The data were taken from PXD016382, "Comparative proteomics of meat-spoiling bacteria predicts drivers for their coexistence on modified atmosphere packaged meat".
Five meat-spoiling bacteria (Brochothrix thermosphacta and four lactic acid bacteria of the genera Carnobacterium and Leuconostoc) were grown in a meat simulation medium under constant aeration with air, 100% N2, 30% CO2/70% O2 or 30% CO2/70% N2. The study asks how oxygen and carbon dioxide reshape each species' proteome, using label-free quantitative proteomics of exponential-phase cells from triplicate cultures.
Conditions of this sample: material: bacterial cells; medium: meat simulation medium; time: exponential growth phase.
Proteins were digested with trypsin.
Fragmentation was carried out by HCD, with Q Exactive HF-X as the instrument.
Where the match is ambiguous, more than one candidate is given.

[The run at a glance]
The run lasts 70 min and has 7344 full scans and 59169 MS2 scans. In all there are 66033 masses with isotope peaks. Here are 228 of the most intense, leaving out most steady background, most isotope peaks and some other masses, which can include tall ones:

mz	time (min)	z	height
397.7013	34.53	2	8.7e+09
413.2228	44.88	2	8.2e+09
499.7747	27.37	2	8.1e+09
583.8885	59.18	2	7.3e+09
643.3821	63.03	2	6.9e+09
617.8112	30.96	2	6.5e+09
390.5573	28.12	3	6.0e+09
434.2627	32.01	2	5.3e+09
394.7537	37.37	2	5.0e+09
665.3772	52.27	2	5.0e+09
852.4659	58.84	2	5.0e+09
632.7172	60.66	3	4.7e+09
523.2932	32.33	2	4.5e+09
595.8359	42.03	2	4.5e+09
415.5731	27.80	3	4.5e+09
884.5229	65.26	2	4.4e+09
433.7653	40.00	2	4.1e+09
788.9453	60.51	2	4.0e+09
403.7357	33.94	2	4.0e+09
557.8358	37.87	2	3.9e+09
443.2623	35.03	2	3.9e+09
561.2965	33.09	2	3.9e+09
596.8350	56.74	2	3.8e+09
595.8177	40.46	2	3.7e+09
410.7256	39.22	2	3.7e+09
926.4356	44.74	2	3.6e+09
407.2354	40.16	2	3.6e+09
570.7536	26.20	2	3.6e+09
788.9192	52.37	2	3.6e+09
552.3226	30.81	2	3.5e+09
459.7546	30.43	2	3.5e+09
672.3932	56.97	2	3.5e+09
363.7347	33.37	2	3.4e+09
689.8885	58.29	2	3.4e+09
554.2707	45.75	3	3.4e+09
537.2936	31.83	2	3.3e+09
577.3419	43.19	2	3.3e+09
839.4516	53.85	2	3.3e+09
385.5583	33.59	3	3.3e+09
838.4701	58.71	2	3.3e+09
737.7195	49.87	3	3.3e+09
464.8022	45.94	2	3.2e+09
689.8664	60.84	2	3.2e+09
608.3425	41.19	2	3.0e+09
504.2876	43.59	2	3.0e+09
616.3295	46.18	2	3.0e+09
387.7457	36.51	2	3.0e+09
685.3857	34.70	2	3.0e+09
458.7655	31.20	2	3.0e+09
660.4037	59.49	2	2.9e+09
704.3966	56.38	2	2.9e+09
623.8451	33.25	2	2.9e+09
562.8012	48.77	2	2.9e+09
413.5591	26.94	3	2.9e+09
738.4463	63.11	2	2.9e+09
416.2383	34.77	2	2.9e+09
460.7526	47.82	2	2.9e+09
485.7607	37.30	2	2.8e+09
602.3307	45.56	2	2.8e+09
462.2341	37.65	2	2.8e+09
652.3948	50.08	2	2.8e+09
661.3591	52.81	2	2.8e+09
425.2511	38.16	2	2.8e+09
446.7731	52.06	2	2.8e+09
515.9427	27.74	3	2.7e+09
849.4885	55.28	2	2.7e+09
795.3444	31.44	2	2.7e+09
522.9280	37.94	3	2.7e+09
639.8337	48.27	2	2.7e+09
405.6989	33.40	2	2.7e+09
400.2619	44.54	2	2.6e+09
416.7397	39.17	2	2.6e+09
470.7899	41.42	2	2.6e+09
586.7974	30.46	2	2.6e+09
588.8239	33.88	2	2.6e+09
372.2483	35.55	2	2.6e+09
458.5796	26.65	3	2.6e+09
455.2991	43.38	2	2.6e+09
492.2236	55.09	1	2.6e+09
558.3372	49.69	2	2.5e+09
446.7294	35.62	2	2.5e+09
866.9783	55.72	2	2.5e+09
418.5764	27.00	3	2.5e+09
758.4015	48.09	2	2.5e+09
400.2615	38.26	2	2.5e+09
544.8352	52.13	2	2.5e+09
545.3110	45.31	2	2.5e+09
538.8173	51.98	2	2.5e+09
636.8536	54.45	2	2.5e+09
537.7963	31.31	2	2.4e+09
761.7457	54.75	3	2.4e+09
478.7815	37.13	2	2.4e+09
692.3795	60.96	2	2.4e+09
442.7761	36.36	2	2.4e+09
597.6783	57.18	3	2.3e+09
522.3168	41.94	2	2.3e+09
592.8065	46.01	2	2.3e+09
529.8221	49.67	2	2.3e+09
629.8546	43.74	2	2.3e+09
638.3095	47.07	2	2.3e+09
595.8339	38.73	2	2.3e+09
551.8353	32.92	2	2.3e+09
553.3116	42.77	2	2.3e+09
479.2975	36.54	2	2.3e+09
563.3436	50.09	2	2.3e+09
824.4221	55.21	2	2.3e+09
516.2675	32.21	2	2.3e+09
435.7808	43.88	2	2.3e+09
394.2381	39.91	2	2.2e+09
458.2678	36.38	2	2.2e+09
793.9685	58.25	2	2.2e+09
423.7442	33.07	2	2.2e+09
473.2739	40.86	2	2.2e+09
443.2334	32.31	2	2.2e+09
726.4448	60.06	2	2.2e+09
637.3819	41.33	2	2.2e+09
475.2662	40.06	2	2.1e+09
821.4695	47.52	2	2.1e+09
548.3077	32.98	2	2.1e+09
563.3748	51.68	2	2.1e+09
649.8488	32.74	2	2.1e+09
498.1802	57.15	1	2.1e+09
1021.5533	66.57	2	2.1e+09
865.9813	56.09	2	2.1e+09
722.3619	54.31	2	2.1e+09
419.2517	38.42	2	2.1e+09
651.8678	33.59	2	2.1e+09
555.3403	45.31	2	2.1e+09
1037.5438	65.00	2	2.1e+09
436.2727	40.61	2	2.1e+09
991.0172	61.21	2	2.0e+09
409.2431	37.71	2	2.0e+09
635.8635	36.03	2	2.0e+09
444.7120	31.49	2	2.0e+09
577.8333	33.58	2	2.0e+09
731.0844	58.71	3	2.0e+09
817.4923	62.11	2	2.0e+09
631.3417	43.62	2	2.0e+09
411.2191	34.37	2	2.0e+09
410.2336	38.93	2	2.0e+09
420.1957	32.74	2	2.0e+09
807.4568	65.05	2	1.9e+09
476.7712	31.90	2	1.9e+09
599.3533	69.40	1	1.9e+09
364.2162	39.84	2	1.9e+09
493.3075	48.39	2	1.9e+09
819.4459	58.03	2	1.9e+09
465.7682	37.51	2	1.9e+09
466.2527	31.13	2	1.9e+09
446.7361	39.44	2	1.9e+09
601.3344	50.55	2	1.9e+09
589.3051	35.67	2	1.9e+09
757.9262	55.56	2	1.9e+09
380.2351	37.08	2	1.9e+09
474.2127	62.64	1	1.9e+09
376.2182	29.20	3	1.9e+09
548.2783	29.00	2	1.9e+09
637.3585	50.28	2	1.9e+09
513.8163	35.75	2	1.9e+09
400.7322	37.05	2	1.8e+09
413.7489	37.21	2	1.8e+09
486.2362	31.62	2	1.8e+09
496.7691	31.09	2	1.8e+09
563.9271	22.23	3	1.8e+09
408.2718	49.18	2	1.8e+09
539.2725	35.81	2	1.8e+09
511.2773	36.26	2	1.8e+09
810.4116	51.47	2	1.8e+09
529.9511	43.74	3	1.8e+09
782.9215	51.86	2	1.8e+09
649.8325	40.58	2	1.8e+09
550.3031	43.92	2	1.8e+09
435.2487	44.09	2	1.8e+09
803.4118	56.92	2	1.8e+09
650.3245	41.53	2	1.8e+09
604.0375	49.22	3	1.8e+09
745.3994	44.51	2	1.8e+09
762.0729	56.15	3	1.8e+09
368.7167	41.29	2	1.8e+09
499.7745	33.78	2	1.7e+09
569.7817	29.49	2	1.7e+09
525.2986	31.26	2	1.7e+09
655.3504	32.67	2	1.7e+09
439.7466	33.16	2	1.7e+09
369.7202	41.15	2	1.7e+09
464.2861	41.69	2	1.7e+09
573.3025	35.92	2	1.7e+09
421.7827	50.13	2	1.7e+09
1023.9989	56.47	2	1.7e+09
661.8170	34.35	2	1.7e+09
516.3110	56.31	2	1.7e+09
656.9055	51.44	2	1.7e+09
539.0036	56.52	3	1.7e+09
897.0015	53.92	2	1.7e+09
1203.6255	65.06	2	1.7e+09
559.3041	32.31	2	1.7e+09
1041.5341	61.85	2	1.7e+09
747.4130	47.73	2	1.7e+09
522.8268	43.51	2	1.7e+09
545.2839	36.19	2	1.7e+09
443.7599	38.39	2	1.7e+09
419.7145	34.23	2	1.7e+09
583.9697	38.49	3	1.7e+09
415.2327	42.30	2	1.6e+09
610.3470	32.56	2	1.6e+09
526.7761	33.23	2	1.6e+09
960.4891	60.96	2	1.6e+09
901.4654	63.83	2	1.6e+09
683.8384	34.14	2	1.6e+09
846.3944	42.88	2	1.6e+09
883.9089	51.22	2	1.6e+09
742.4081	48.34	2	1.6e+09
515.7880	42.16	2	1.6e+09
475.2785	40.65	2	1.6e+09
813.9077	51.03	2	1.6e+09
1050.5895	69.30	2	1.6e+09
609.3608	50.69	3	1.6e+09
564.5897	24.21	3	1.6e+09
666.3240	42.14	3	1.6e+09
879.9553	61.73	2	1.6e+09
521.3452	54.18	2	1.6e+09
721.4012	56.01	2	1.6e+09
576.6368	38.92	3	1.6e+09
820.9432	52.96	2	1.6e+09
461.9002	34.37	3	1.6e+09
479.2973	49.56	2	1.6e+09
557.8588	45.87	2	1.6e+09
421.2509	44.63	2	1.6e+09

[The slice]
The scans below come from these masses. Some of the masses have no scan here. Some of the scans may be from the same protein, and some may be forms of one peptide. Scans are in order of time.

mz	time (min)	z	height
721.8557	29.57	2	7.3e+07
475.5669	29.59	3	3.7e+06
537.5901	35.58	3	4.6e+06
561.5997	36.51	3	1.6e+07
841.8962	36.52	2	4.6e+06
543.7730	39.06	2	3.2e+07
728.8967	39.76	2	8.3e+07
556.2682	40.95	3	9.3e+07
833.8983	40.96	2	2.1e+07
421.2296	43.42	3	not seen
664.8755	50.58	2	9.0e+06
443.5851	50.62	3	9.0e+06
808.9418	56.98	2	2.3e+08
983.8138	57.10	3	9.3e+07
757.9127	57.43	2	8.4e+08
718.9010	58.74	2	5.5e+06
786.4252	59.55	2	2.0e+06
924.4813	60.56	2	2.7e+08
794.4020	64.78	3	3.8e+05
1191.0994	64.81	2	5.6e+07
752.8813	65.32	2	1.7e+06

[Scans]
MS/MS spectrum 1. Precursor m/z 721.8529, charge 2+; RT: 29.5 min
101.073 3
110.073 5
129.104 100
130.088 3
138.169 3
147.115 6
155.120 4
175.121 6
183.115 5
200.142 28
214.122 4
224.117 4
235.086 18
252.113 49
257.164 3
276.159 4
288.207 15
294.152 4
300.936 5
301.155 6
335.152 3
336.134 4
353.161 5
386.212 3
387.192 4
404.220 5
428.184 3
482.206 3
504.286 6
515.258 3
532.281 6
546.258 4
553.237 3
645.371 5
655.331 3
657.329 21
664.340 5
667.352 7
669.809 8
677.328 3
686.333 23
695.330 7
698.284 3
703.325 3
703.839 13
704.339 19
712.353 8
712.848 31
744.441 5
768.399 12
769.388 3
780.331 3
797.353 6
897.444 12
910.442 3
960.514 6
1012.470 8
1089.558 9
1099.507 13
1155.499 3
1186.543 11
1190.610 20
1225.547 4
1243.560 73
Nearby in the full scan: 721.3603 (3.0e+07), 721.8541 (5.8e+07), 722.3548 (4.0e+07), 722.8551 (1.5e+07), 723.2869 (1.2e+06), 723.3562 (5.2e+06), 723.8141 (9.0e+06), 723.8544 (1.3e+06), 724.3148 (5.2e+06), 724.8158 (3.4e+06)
Assigned peaks: 175.121: y1 | 288.207: y2 | 504.286: y4 | 667.352: y5 | 768.399: y6 | 897.444: y7 | 1012.470: y8 | 1099.507: y9 | 1186.543: y10 | 1243.560: y11 | 686.333: y12²⁺ | 200.142: b2 | 257.164: b3 | 546.258: b6 | 1155.499: b11 | 1225.547: y11-H2O | 677.328: y12-H2O²⁺ | 183.115: b2-NH3 | 712.848: precursor-H2O²⁺
Candidate: AKGSSDETYSELR [near certain]
Protein: Probable transcriptional regulatory protein BTBSAS_20171 (BTBSAS_20171, A0A2X0RQ60)
Likely interfering peptide: NHTETDVLQQEK, charge 2, m/z 721.36; its peaks: 147.115: y1 | 252.113: b2 | 276.159: y2 | 353.161: b3 | 404.220: y3 | 482.206: b4 | 532.281: y4 | 698.284: b6 | 797.353: b7 | 910.442: b8 | 960.514: y8 | 1089.558: y9 | 1190.610: y10

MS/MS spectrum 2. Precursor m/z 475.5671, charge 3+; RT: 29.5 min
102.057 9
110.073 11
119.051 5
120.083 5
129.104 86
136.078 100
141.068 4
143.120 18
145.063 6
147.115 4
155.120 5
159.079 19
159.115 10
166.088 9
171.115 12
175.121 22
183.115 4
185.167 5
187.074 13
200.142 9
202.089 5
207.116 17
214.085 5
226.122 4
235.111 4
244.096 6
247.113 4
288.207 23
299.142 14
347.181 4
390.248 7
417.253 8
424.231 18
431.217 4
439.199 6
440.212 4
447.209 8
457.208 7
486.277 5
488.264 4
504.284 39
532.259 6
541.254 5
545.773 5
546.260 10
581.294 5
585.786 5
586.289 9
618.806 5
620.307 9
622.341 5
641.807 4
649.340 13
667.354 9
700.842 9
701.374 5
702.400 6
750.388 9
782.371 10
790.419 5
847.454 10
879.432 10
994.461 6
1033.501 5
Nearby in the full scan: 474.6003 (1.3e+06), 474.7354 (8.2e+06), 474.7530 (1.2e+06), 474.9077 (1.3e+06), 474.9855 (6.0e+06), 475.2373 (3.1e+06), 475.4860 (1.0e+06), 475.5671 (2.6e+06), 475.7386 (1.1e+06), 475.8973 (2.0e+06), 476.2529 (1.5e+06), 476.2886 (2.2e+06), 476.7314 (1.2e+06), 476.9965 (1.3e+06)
Against scan 1, this peptide measures about 18.01 Da lighter. The peaks in common include that scan's b2, b6, y1, y2, y4 and y5. Moved by the same mass: that scan's y6 to 750.388, y7 to 879.432, y8 to 994.461.
Assigned peaks: 175.121: y1 | 288.207: y2 | 417.253: y3 | 504.284: y4 | 667.354: y5 | 750.388: y6 | 879.432: y7 | 994.461: y8 | 541.254: y9²⁺ | 200.142: b2 | 546.260: b6 | 486.277: y4-H2O | 649.340: y5-H2O | 431.217: y7-H2O²⁺ | 183.115: b2-NH3 | 120.083: b3-H2O²⁺ | 207.116: b5-H2O²⁺ | 102.057: Imm-E | 136.078: Imm-Y
Candidate: AKGSSDET(-18.01)YSELR [likely]; or AKGSSDETYS(-18.01)ELR [long shot]
Too few site-determining ions to place the modification firmly.
Protein: Probable transcriptional regulatory protein BTBSAS_20171 (BTBSAS_20171, A0A2X0RQ60), if the peptide is right

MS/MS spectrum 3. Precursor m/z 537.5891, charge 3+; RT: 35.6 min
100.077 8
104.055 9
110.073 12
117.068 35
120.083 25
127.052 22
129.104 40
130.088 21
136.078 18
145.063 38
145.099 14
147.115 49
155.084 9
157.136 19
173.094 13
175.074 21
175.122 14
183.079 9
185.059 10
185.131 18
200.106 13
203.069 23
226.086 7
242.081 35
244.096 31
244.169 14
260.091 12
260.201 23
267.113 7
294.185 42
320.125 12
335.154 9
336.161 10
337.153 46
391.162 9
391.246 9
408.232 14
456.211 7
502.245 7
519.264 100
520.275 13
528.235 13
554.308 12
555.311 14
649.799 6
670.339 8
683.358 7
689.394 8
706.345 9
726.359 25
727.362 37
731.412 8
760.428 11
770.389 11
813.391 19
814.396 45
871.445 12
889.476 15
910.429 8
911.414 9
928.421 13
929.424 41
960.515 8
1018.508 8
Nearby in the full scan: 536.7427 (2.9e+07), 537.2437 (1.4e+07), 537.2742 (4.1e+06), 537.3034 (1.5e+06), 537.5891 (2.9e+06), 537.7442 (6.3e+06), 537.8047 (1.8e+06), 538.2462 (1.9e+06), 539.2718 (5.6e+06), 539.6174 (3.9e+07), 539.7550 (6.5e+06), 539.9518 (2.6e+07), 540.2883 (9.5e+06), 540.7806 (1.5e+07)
Assigned peaks: 147.115: y1 | 244.169: y2 | 683.358: y7 | 770.389: y8 | 871.445: y9 | 1018.508: y10 | 173.094: b2 | 129.104: y1-H2O | 130.088: y1-NH3 | 155.084: b2-H2O | 145.099: a2 | 104.055: Imm-M | 110.073: Imm-H | 120.083: Imm-F
Candidate: ATASMMFTSGSTGHPK [very likely]
Protein: 2-succinylbenzoate--CoA ligase (menE, A0A291KHQ6)
Likely interfering peptide: GSDSGDYMLK, charge 2, m/z 536.74; its peaks: 145.063: b2 | 260.091: b3 | 260.201: y2 | 391.246: y3 | 554.308: y4 | 726.359: y6 | 813.391: y7 | 928.421: y8

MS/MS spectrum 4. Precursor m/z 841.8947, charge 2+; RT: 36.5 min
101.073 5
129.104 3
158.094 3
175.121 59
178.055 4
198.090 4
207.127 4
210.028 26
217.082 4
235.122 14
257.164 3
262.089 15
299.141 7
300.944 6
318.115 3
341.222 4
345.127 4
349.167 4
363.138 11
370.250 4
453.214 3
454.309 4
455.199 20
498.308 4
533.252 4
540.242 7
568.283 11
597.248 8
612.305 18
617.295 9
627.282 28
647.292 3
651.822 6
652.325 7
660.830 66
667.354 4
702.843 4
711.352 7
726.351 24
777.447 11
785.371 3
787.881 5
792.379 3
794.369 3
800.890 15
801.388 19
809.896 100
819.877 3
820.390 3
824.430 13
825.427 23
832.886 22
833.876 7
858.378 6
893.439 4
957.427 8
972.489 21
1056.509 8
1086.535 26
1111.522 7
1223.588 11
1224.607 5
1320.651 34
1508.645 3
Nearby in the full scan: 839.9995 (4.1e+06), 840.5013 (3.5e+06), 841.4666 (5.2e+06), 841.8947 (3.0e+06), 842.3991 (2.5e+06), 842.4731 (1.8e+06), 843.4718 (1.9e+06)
Assigned peaks: 175.121: y1 | 453.214: y3 | 540.242: y4 | 627.282: y5 | 726.351: y6 | 825.427: y7 | 972.489: y8 | 1086.535: y9 | 1223.588: y10 | 612.305: y10²⁺ | 1320.651: y11 | 660.830: y11²⁺ | 711.352: y12²⁺ | 262.089: b3 | 363.138: b4 | 597.248: b6 | 957.427: b9 | 1056.509: b10 | 158.094: y1-NH3 | 651.822: y11-H2O²⁺ | 702.843: y12-NH3²⁺ | 198.090: b3-CH4SO | 299.141: b4-CH4SO | 345.127: b4-H2O | 533.252: b6-CH4SO | 794.369: b8-CH4SO | 893.439: b9-CH4SO | 809.896: precursor-CH4SO²⁺ | 832.886: precursor-H2O²⁺ | 207.127: int(PH-CO) | 235.122: int(PH) | 349.167: int(PHN) | 652.325: y11-H2O²⁺ iso1
Candidate: GGM(+15.99)TPHNFVVSSYDR [near certain]
Protein: Branched-chain-amino-acid aminotransferase (ilvE, A0A1D2K8Z0)

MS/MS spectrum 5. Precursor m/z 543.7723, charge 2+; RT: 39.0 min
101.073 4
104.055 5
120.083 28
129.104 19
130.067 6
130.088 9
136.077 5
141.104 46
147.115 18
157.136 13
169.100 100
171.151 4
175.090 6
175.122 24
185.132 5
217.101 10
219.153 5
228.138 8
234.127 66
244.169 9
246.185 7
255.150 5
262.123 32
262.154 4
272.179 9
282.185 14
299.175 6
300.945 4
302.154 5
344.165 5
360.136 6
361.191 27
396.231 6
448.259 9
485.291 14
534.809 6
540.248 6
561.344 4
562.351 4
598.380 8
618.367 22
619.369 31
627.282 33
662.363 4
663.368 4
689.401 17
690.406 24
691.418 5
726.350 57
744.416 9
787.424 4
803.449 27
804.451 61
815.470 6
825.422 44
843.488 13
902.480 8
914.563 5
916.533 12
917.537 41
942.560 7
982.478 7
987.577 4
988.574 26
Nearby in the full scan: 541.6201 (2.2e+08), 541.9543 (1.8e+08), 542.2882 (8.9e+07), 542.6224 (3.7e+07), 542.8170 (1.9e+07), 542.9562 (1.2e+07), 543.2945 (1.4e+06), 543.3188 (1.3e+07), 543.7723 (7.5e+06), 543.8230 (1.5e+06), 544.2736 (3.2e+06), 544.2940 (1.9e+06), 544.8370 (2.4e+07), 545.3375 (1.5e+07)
Against scan 4, this peptide measures about 596.24 Da lighter. Recurring here: scan 4's y1, y4, y5, y6 and y7. Shifted by that mass: that scan's b9 to 361.191 (b3 here).
Assigned peaks: 175.122: y1 | 540.248: y4 | 627.282: y5 | 726.350: y6 | 825.422: y7 | 262.123: b2 | 361.191: b3 | 344.165: b3-NH3 | 234.127: a2 | 120.083: Imm-F | 136.077: Imm-Y
Candidate: NFVVSSYDR [near certain]
Protein: Branched-chain-amino-acid aminotransferase (ilvE, A0A1D2K8Z0)

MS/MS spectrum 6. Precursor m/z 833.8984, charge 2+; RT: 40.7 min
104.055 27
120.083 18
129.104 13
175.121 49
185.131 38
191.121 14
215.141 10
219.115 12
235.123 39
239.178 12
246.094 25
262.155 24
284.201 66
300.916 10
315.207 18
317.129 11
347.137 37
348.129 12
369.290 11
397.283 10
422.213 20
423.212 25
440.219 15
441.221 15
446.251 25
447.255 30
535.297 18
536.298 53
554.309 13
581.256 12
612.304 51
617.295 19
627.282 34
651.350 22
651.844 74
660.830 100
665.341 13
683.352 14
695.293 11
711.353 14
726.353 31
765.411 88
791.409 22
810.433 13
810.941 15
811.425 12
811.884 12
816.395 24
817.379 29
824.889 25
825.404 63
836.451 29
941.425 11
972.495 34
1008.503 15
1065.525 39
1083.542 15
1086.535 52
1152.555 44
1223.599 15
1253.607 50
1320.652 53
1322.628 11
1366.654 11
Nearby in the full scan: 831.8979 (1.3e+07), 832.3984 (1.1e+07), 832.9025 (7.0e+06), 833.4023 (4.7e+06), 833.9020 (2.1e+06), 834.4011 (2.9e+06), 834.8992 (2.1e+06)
Relative to scan 4, the neutral mass is about 15.99 Da lighter. Recurring here: that scan's y6, y8, y9, y10, y10²⁺, y11, y11²⁺ and y12²⁺. Moved by the same mass: that scan's b3 to 246.094, b6 to 581.256.
Assigned peaks: 175.121: y1 | 627.282: y5 | 726.353: y6 | 972.495: y8 | 1086.535: y9 | 1223.599: y10 | 612.304: y10²⁺ | 1320.652: y11 | 660.830: y11²⁺ | 711.353: y12²⁺ | 246.094: b3 | 581.256: b6 | 824.889: precursor-H2O²⁺ | 104.055: Imm-M | 120.083: Imm-F
Candidate: GGMTPHNFVVSSYDR [near certain]
Protein: Branched-chain-amino-acid aminotransferase (ilvE, A0A1D2K8Z0)

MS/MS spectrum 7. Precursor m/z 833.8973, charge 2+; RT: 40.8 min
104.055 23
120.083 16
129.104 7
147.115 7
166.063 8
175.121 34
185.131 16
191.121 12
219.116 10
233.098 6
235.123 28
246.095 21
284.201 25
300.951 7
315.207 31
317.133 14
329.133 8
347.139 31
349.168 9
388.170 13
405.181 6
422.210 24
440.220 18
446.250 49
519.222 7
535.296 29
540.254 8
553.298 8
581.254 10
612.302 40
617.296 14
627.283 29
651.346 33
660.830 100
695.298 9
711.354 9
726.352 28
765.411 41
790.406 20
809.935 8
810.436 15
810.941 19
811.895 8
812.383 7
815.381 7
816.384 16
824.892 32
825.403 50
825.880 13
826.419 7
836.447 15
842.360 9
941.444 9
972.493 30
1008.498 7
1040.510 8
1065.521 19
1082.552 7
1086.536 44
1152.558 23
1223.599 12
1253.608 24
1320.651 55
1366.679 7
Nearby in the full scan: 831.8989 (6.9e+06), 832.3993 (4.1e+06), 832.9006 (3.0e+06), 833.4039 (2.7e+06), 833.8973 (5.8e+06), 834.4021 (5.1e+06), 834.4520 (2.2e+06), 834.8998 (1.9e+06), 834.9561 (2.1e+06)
The same precursor as scan 6 and at about the same time. Recurring here: scan 6's y6, y8, y9, y10, y10²⁺, y11, y11²⁺ and y12²⁺.
Assigned peaks: 175.121: y1 | 540.254: y4 | 627.283: y5 | 726.352: y6 | 972.493: y8 | 1086.536: y9 | 1223.599: y10 | 612.302: y10²⁺ | 1320.651: y11 | 660.830: y11²⁺ | 711.354: y12²⁺ | 246.095: b3 | 581.254: b6 | 695.298: b7 | 941.444: b9 | 1040.510: b10 | 329.133: b4-H2O | 824.892: precursor-H2O²⁺ | 233.098: int(MT) | 235.123: int(PH) | 349.168: int(PHN) | 104.055: Imm-M | 120.083: Imm-F
Candidate: GGMTPHNFVVSSYDR [near certain]
Protein: Branched-chain-amino-acid aminotransferase (ilvE, A0A1D2K8Z0)

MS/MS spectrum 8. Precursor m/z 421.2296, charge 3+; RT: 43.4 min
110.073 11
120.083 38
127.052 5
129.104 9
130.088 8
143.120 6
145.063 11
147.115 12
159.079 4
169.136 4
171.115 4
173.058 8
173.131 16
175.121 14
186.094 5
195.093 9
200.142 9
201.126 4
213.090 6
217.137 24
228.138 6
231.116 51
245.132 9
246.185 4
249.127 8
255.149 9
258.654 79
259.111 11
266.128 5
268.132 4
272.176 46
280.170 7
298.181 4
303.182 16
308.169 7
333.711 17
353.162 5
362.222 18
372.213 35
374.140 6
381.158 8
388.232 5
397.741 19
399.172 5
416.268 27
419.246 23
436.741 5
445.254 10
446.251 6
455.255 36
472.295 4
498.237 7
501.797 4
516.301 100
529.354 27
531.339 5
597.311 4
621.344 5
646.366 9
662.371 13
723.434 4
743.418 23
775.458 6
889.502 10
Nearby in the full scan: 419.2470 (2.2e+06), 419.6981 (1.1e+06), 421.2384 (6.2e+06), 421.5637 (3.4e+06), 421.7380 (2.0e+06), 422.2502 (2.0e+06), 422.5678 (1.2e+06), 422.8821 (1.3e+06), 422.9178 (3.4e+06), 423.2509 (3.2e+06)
Assigned peaks: 147.115: y1 | 662.371: y5 | 775.458: y6 | 388.232: y6²⁺ | 889.502: y7 | 445.254: y7²⁺ | 501.797: y8²⁺ | 173.058: b2 | 129.104: y1-H2O | 130.088: y1-NH3 | 436.741: y7-NH3²⁺ | 145.063: a2 | 120.083: Imm-F
Candidate: DGSINLFRPDK [very likely]
Protein: Branched-chain-amino-acid aminotransferase (ilvE, A0A1D2K8Z0)

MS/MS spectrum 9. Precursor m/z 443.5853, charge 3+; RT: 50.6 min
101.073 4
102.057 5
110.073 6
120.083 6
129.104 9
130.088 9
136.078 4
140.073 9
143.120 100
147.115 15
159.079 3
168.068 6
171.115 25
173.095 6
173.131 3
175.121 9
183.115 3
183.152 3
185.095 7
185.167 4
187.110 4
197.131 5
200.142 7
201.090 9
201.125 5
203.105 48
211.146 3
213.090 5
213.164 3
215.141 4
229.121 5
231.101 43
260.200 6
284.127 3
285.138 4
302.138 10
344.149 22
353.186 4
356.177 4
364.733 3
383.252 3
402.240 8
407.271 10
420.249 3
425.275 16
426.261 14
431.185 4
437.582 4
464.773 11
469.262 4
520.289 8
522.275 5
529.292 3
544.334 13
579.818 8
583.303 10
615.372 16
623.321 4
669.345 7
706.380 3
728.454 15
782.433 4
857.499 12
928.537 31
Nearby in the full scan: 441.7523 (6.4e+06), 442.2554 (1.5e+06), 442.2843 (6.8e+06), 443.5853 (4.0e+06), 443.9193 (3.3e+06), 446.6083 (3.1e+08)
Assigned peaks: 147.115: y1 | 260.200: y2 | 407.271: y3 | 544.334: y4 | 615.372: y5 | 728.454: y6 | 364.733: y6²⁺ | 857.499: y7 | 928.537: y8 | 464.773: y8²⁺ | 529.292: y9²⁺ | 579.818: y10²⁺ | 171.115: b2 | 129.104: y1-H2O | 130.088: y1-NH3 | 420.249: y7-H2O²⁺ | 520.289: y9-H2O²⁺ | 143.120: a2 | 437.582: precursor-H2O³⁺ | 173.095: int(EA-CO) | 173.131: int(VT-CO) | 183.115: int(VT-H2O) | 201.090: int(EA) | 201.125: int(VT) | 203.105: int(TE-CO) | 213.090: int(TE-H2O) | 231.101: int(TE) | 284.127: int(TEA-H2O) | 285.138: int(HF) | 302.138: int(TEA) | 356.177: int(AHF) | 431.185: int(TEAE) | 469.262: int(LAHF) | 102.057: Imm-E | 110.073: Imm-H | 120.083: Imm-F
Candidate: AVTEAELAHFLK [near certain]
Protein: 2-succinylbenzoate--CoA ligase (menE, A0A291KHQ6)

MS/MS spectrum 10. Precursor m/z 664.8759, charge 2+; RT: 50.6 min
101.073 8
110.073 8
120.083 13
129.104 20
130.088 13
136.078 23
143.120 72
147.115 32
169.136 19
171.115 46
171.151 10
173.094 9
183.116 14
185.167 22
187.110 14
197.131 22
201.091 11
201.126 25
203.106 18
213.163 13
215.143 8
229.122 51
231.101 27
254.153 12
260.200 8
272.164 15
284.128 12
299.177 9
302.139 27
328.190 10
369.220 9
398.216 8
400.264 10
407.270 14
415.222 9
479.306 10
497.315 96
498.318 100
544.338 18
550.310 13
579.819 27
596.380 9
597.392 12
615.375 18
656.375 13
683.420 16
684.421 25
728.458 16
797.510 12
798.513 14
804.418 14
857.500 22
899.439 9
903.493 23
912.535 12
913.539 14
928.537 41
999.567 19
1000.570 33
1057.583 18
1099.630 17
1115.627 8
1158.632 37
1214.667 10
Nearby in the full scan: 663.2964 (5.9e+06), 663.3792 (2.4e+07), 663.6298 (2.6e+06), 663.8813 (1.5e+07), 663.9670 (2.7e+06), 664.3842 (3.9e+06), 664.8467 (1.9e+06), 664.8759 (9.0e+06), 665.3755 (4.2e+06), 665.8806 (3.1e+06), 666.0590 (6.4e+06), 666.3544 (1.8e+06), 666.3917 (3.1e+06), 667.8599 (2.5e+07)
The same neutral mass as scan 9, in a different charge state and at about the same time. The peaks in common include scan 9's y1, y2, y3, y5, y6, y7, y8 and y10²⁺.
Assigned peaks: 147.115: y1 | 260.200: y2 | 407.270: y3 | 615.375: y5 | 728.458: y6 | 857.500: y7 | 928.537: y8 | 1057.583: y9 | 1158.632: y10 | 579.819: y10²⁺ | 171.115: b2 | 272.164: b3 | 129.104: y1-H2O | 130.088: y1-NH3 | 254.153: b3-H2O | 143.120: a2 | 284.128: int(TEA-H2O) | 302.139: int(TEA) | 110.073: Imm-H | 120.083: Imm-F
Candidate: AVTEAELAHFLK [near certain]
Protein: 2-succinylbenzoate--CoA ligase (menE, A0A291KHQ6)
Likely interfering peptide: LDVSDLSVPPGVK, charge 2, m/z 663.37; its peaks: 229.122: b2 | 328.190: b3 | 400.264: y4 | 415.222: b4 | 497.315: y5 | 596.380: y6 | 683.420: y7

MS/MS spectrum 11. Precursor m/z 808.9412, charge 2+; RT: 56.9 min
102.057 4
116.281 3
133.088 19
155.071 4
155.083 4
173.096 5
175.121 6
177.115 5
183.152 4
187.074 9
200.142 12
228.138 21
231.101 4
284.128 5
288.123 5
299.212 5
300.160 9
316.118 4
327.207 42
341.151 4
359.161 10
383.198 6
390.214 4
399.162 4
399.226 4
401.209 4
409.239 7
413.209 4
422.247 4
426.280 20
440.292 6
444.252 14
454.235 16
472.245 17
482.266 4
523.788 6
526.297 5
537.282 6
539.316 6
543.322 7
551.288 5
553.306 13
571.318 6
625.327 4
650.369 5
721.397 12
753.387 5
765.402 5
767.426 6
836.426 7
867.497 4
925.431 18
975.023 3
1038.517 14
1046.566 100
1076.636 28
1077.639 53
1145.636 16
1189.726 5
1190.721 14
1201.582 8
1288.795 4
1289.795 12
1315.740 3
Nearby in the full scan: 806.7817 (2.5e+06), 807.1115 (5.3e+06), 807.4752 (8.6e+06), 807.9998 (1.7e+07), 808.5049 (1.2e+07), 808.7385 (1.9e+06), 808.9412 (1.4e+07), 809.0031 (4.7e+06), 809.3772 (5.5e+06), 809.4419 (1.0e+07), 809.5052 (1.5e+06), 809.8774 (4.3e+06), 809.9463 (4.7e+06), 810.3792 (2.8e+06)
Assigned peaks: 422.247: y3 | 551.288: y4 | 721.397: y6 | 836.426: y7 | 1046.566: y9 | 523.788: y9²⁺ | 1145.636: y10 | 1315.740: y12 | 173.096: b2 | 359.161: b4 | 472.245: b5 | 571.318: b6 | 155.083: b2-H2O | 284.128: b3-H2O | 341.151: b4-H2O | 454.235: b5-H2O | 553.306: b6-H2O | 650.369: b7-H2O | 444.252: a5 | 543.322: a6 | 288.123: int(TEG) | 300.160: int(EGL) | 383.198: int(PIDG) | 399.226: int(EGLV) | 401.209: int(TEGL) | 625.327: int(PIDGLE) | 102.057: Imm-E
Candidate: ATEGLVPIDGLEQFK [near certain]
Protein: Branched-chain-amino-acid aminotransferase (ilvE, A0A1D2K8Z0)
Likely interfering peptide: NLVVLPIVGSTIPHR, charge 2, m/z 808.00; its peaks: 175.121: y1 | 228.138: b2 | 327.207: b3 | 409.239: y3 | 426.280: b4 | 767.426: y7 | 1076.636: y10 | 1189.726: y11 | 1288.795: y12

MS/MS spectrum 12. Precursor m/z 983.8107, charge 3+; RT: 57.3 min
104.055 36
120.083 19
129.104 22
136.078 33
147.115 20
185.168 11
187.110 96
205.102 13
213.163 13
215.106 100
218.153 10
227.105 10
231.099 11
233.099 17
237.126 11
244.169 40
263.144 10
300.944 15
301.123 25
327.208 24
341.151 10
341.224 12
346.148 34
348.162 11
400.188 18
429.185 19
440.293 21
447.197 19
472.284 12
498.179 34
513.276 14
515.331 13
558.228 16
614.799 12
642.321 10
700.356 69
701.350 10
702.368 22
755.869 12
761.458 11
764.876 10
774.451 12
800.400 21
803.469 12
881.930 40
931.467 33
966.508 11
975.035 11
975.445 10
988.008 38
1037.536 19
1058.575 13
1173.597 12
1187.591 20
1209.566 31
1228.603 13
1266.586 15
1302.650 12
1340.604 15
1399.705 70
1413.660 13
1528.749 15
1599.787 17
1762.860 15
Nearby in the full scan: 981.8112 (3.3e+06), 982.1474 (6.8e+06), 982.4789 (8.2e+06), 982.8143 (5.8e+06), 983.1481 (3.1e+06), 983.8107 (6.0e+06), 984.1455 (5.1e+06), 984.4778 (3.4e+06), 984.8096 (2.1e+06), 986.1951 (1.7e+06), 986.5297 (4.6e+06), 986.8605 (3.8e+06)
Assigned peaks: 147.115: y1 | 774.451: y7 | 1058.575: y9 | 1173.597: y10 | 1302.650: y11 | 1399.705: y12 | 700.356: y12²⁺ | 1528.749: y13 | 764.876: y13²⁺ | 1599.787: y14 | 800.400: y14²⁺ | 1762.860: y15 | 881.930: y15²⁺ | 931.467: y16²⁺ | 988.008: y17²⁺ | 1037.536: y18²⁺ | 1187.591: y21²⁺ | 215.106: b2 | 346.148: b3 | 447.197: b4 | 129.104: y1-H2O | 755.869: y13-H2O²⁺ | 429.185: b4-H2O | 558.228: b5-H2O | 187.110: a2 | 185.168: int(VI-CO) | 205.102: int(MT-CO) | 213.163: int(VI) | 227.105: int(EP) | 231.099: int(TE) | 233.099: int(MT) | 263.144: int(VY) | 341.224: int(QVI) | 400.188: int(GDQV) | 440.293: int(QVIV) | 104.055: Imm-M | 120.083: Imm-F | 136.078: Imm-Y
Candidate: DVMTEGDQVIVYAEPEDFHSVQEALK [near certain]
Protein: Probable transcriptional regulatory protein BTBSAS_20171 (BTBSAS_20171, A0A2X0RQ60)

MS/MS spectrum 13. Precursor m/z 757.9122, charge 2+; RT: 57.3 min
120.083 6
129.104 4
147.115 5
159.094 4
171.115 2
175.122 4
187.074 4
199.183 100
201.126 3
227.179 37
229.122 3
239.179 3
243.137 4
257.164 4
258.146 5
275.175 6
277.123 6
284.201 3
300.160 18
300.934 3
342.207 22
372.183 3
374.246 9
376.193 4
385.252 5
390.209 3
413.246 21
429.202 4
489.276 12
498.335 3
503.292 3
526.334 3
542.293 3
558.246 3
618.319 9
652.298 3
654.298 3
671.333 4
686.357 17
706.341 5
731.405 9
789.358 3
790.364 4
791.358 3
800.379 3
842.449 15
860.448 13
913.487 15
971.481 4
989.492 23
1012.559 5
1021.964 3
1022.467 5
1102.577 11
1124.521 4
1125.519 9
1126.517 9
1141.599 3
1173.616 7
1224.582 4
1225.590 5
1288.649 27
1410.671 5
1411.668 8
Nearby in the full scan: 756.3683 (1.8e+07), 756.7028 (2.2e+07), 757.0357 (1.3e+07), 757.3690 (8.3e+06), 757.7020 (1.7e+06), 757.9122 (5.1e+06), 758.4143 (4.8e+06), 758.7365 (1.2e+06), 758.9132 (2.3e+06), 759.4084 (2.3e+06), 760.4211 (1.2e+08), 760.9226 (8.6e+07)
Assigned peaks: 147.115: y1 | 275.175: y2 | 374.246: y3 | 489.276: y4 | 618.319: y5 | 731.405: y6 | 860.448: y7 | 989.492: y8 | 1102.577: y9 | 1173.616: y10 | 1288.649: y11 | 227.179: b2 | 342.207: b3 | 413.246: b4 | 526.334: b5 | 129.104: y1-H2O | 257.164: y2-H2O | 258.146: y2-NH3 | 971.481: y8-H2O | 199.183: a2 | 385.252: a4 | 498.335: a5 | 187.074: int(DA) | 201.126: int(ID-CO) | 229.122: int(ID) | 243.137: int(LE) | 300.160: int(IDA) | 372.183: int(LEE) | 429.202: int(DALE)
Candidate: LIDALEELEDVQK [near certain]
Protein: Probable transcriptional regulatory protein BTBSAS_20171 (BTBSAS_20171, A0A2X0RQ60)
Likely interfering peptide: ILFEVAGVPEDVAR, charge 2, m/z 757.92; its peaks: 175.122: y1 | 503.292: b4 | 686.357: y6 | 842.449: y8 | 913.487: y9 | 1012.559: y10 | 1141.599: y11

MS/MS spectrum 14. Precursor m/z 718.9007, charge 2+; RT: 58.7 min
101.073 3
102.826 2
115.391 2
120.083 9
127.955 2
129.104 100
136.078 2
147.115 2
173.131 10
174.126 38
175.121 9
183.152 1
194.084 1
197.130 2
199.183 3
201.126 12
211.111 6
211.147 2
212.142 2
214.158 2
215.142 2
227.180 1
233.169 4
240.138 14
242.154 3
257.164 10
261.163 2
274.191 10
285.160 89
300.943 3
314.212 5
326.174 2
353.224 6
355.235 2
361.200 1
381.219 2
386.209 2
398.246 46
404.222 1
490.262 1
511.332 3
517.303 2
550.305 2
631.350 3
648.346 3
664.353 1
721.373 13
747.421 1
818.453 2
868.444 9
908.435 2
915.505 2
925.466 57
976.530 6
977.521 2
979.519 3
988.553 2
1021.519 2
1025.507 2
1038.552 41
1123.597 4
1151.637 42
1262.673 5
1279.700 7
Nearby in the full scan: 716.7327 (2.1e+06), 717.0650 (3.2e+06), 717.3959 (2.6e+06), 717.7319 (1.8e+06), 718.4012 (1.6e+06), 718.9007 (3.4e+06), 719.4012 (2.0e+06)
Assigned peaks: 147.115: y1 | 404.222: y3 | 517.303: y4 | 648.346: y5 | 747.421: y6 | 818.453: y7 | 976.530: y9 | 1123.597: y10 | 201.126: b2 | 314.212: b3 | 129.104: y1-H2O | 257.164: y2-H2O | 386.209: y3-H2O | 173.131: a2 | 101.073: Imm-Q | 120.083: Imm-F
Candidate: SLLFGTAVMLEQK [very likely]
Protein: 2-succinylbenzoate--CoA ligase (menE, A0A291KHQ6)

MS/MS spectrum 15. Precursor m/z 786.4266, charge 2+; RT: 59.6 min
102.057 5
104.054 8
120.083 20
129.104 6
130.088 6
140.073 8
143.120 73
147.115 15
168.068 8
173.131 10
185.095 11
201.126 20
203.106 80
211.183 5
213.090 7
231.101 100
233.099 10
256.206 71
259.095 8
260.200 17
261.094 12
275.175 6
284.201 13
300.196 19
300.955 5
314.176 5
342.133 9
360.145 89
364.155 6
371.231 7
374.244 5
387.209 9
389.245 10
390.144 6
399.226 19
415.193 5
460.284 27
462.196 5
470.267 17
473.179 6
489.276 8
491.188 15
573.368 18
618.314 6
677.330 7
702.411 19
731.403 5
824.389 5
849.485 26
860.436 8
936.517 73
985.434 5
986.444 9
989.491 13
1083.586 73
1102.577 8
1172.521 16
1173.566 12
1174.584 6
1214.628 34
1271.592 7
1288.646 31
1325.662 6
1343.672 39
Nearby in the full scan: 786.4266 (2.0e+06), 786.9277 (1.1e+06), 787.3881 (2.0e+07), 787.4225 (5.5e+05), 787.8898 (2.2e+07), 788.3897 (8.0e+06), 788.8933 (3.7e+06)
Compared with scan 13, this peptide measures about 57.03 Da heavier. Shared peaks include scan 13's y2, y3, y4, y5, y6, y8, y9 and y11. Moved by the same mass: scan 13's b2 to 284.201, b3 to 399.226, b4 to 470.267.
Assigned peaks: 147.115: y1 | 275.175: y2 | 374.244: y3 | 489.276: y4 | 618.314: y5 | 731.403: y6 | 989.491: y8 | 1102.577: y9 | 1288.646: y11 | 284.201: b2 | 399.226: b3 | 470.267: b4 | 129.104: y1-H2O | 130.088: y1-NH3 | 936.517: b8-H2O | 143.120: a1 | 256.206: a2 | 371.231: a3 | 314.176: int(ALE) | 102.057: Imm-E
Candidate: (+57.02)-LIDALEELEDVQK [likely]
Protein: Probable transcriptional regulatory protein BTBSAS_20171 (BTBSAS_20171, A0A2X0RQ60), if the peptide is right

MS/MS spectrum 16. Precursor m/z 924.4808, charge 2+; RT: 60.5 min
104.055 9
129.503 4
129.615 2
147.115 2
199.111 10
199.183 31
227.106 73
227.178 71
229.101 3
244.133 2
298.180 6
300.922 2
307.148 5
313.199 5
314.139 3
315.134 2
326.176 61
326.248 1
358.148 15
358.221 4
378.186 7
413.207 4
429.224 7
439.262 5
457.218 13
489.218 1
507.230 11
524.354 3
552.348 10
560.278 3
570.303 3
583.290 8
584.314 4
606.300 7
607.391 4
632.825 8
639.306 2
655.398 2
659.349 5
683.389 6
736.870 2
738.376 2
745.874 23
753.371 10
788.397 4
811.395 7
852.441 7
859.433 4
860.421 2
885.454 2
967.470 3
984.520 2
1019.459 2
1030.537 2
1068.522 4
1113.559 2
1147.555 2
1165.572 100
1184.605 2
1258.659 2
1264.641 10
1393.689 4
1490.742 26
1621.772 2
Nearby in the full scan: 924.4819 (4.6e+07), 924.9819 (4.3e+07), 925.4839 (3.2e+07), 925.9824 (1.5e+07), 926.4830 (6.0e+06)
Assigned peaks: 147.115: y1 | 307.148: y2 | 378.186: y3 | 507.230: y4 | 606.300: y5 | 753.371: y6 | 852.441: y7 | 967.470: y8 | 1068.522: y9 | 1165.572: y10 | 583.290: y10²⁺ | 1264.641: y11 | 632.825: y11²⁺ | 1393.689: y12 | 1490.742: y13 | 745.874: y13²⁺ | 1621.772: y14 | 811.395: y14²⁺ | 227.178: b2 | 358.221: b3 | 584.314: b5 | 683.389: b6 | 489.218: y4-H2O | 1147.555: y10-H2O | 736.870: y13-H2O²⁺ | 859.433: y15-NH3²⁺ | 199.183: a2 | 655.398: a6 | 199.111: int(PT) | 227.106: int(PE) | 229.101: int(MP) | 298.180: int(VPT) | 314.139: int(PTD) | 326.176: int(PEV) | 358.148: int(MPE) | 413.207: int(VPTD) | 457.218: int(MPEV) | 560.278: int(PTDVF) | 639.306: int(PEVPTD) | 659.349: int(PTDVFV) | 104.055: Imm-M
Candidate: LLMPEVPTDVFVEAC(+57.02)K [near certain]
Protein: Branched-chain-amino-acid aminotransferase (ilvE, A0A1D2K8Z0)

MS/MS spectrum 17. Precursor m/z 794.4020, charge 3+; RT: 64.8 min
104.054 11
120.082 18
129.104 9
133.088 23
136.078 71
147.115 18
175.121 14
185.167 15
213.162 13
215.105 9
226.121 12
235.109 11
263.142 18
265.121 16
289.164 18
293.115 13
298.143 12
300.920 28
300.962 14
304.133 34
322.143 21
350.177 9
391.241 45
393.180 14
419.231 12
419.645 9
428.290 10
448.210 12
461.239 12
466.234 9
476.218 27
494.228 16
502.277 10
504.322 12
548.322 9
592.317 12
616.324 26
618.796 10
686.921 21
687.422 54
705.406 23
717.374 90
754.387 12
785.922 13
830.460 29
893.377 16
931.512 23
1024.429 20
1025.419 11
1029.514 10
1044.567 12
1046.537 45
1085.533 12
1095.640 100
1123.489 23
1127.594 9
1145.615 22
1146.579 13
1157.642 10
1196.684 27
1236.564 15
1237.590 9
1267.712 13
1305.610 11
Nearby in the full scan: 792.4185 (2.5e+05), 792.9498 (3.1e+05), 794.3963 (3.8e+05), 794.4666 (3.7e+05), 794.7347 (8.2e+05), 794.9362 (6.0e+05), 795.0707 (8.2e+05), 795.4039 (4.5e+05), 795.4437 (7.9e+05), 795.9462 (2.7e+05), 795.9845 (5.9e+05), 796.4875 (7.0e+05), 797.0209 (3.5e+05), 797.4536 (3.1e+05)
Assigned peaks: 175.121: y1 | 289.164: y2 | 502.277: y4 | 616.324: y5 | 717.374: y6 | 830.460: y7 | 931.512: y8 | 1046.537: y9 | 1145.615: y10 | 293.115: b2 | 893.377: b9 | 1024.429: b10 | 1123.489: b11 | 1236.564: b12 | 350.177: y6-H2O²⁺ | 1029.514: y9-NH3 | 1127.594: y10-H2O | 265.121: a2 | 322.143: a3 | 104.054: Imm-M | 120.082: Imm-F | 136.078: Imm-Y
Candidate: YEGFGPNGAMVIVDTLTNNVNR [near certain]
Protein: Probable transcriptional regulatory protein BTBSAS_20171 (BTBSAS_20171, A0A2X0RQ60)

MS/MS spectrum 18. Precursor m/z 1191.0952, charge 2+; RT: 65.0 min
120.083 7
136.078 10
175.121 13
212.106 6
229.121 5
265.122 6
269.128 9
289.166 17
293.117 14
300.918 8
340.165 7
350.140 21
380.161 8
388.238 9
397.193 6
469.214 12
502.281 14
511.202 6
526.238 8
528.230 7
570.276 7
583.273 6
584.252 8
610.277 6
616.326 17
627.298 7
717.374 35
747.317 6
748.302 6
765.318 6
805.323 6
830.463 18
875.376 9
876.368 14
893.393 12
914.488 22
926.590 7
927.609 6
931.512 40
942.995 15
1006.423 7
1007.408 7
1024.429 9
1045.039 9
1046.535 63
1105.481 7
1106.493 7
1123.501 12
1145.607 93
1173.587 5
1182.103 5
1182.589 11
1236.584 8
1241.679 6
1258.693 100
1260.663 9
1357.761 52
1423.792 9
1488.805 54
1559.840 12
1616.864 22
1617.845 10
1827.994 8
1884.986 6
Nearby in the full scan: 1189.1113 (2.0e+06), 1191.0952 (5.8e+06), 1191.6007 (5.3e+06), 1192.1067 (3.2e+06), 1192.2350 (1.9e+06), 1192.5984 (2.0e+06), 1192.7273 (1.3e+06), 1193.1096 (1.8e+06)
Same neutral mass as scan 17, in a different charge state and at about the same time. Recurring here: that scan's y2, y4, y5, y6, y7, y8, y9 and y10.
Assigned peaks: 175.121: y1 | 289.166: y2 | 388.238: y3 | 502.281: y4 | 616.326: y5 | 717.374: y6 | 830.463: y7 | 931.512: y8 | 1046.535: y9 | 1145.607: y10 | 1258.693: y11 | 1357.761: y12 | 1488.805: y13 | 1559.840: y14 | 1616.864: y15 | 914.488: y17²⁺ | 1884.986: y18 | 942.995: y18²⁺ | 1045.039: y20²⁺ | 293.117: b2 | 350.140: b3 | 893.393: b9 | 1024.429: b10 | 1123.501: b11 | 1236.584: b12 | 747.317: b7-H2O | 748.302: b7-NH3 | 805.323: b8-NH3 | 875.376: b9-H2O | 876.368: b9-NH3 | 1006.423: b10-H2O | 1007.408: b10-NH3 | 265.122: a2 | 1182.103: precursor-H2O²⁺ | 1182.589: precursor-NH3²⁺ | 212.106: int(PN) | 269.128: int(GPN) | 340.165: int(PNGA) | 570.276: int(PNGAMV) | 120.083: Imm-F | 136.078: Imm-Y
Candidate: YEGFGPNGAMVIVDTLTNNVNR [near certain]
Protein: Probable transcriptional regulatory protein BTBSAS_20171 (BTBSAS_20171, A0A2X0RQ60)

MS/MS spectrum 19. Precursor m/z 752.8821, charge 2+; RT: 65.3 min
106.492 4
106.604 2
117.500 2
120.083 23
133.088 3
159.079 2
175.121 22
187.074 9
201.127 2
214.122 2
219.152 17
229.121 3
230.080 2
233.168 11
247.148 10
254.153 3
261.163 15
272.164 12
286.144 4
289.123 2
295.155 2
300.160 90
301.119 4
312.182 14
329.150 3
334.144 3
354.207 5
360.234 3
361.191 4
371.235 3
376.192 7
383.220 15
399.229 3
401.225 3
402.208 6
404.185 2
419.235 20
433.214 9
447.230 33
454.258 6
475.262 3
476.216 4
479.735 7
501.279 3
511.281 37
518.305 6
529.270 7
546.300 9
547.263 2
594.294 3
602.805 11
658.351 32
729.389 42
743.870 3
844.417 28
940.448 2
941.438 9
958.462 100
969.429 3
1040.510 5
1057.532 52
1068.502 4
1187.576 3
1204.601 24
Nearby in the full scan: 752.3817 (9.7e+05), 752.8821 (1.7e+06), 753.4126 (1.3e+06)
Assigned peaks: nothing assigned
Candidate: no reliable match

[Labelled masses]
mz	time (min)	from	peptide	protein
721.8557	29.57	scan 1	AKGSSDETYSELR	Probable transcriptional regulatory protein BTBSAS_20171 (A0A2X0RQ60)
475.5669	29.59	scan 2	AKGSSDET(-18.01)YSELR (uncertain)	Probable transcriptional regulatory protein BTBSAS_20171 (A0A2X0RQ60), if the peptide is right
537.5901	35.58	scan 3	ATASMMFTSGSTGHPK	menE
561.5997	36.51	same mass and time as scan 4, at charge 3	GGM(+15.99)TPHNFVVSSYDR	ilvE
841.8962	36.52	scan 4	GGM(+15.99)TPHNFVVSSYDR	ilvE
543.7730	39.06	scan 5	NFVVSSYDR	ilvE
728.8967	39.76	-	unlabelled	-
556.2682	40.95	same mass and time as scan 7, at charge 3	GGMTPHNFVVSSYDR	ilvE
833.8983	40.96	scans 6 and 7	GGMTPHNFVVSSYDR	ilvE
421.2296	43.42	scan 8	DGSINLFRPDK	ilvE
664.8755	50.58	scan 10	AVTEAELAHFLK	menE
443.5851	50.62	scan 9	AVTEAELAHFLK	menE
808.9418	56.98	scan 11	ATEGLVPIDGLEQFK	ilvE
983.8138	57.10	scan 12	DVMTEGDQVIVYAEPEDFHSVQEALK	Probable transcriptional regulatory protein BTBSAS_20171 (A0A2X0RQ60)
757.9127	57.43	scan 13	LIDALEELEDVQK	Probable transcriptional regulatory protein BTBSAS_20171 (A0A2X0RQ60)
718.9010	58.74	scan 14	SLLFGTAVMLEQK	menE
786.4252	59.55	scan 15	(+57.02)-LIDALEELEDVQK (uncertain)	Probable transcriptional regulatory protein BTBSAS_20171 (A0A2X0RQ60), if the peptide is right
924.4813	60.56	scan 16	LLMPEVPTDVFVEAC(+57.02)K	ilvE
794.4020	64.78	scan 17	YEGFGPNGAMVIVDTLTNNVNR	Probable transcriptional regulatory protein BTBSAS_20171 (A0A2X0RQ60)
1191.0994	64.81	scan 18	YEGFGPNGAMVIVDTLTNNVNR	Probable transcriptional regulatory protein BTBSAS_20171 (A0A2X0RQ60)
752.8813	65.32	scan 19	unlabelled	-

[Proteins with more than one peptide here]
- Scans 1, 12, 13, 17 and 18: 4 peptides of Probable transcriptional regulatory protein BTBSAS_20171 (BTBSAS_20171, A0A2X0RQ60). These scans cover residues 71-105, 160-185 and 218-230 of its 239 residues. Scans 2 and 15 may belong here too.
- Scans 3, 9, 10 and 14: 3 peptides of 2-succinylbenzoate--CoA ligase (menE, A0A291KHQ6). These scans cover residues 145-160, 206-218 and 433-444 of its 478 residues.
- Scans 4, 5, 6, 7, 8, 11 and 16: 5 peptides of Branched-chain-amino-acid aminotransferase (ilvE, A0A1D2K8Z0). These scans cover residues 68-78, 90-105, 160-174 and 264-278 of its 339 residues.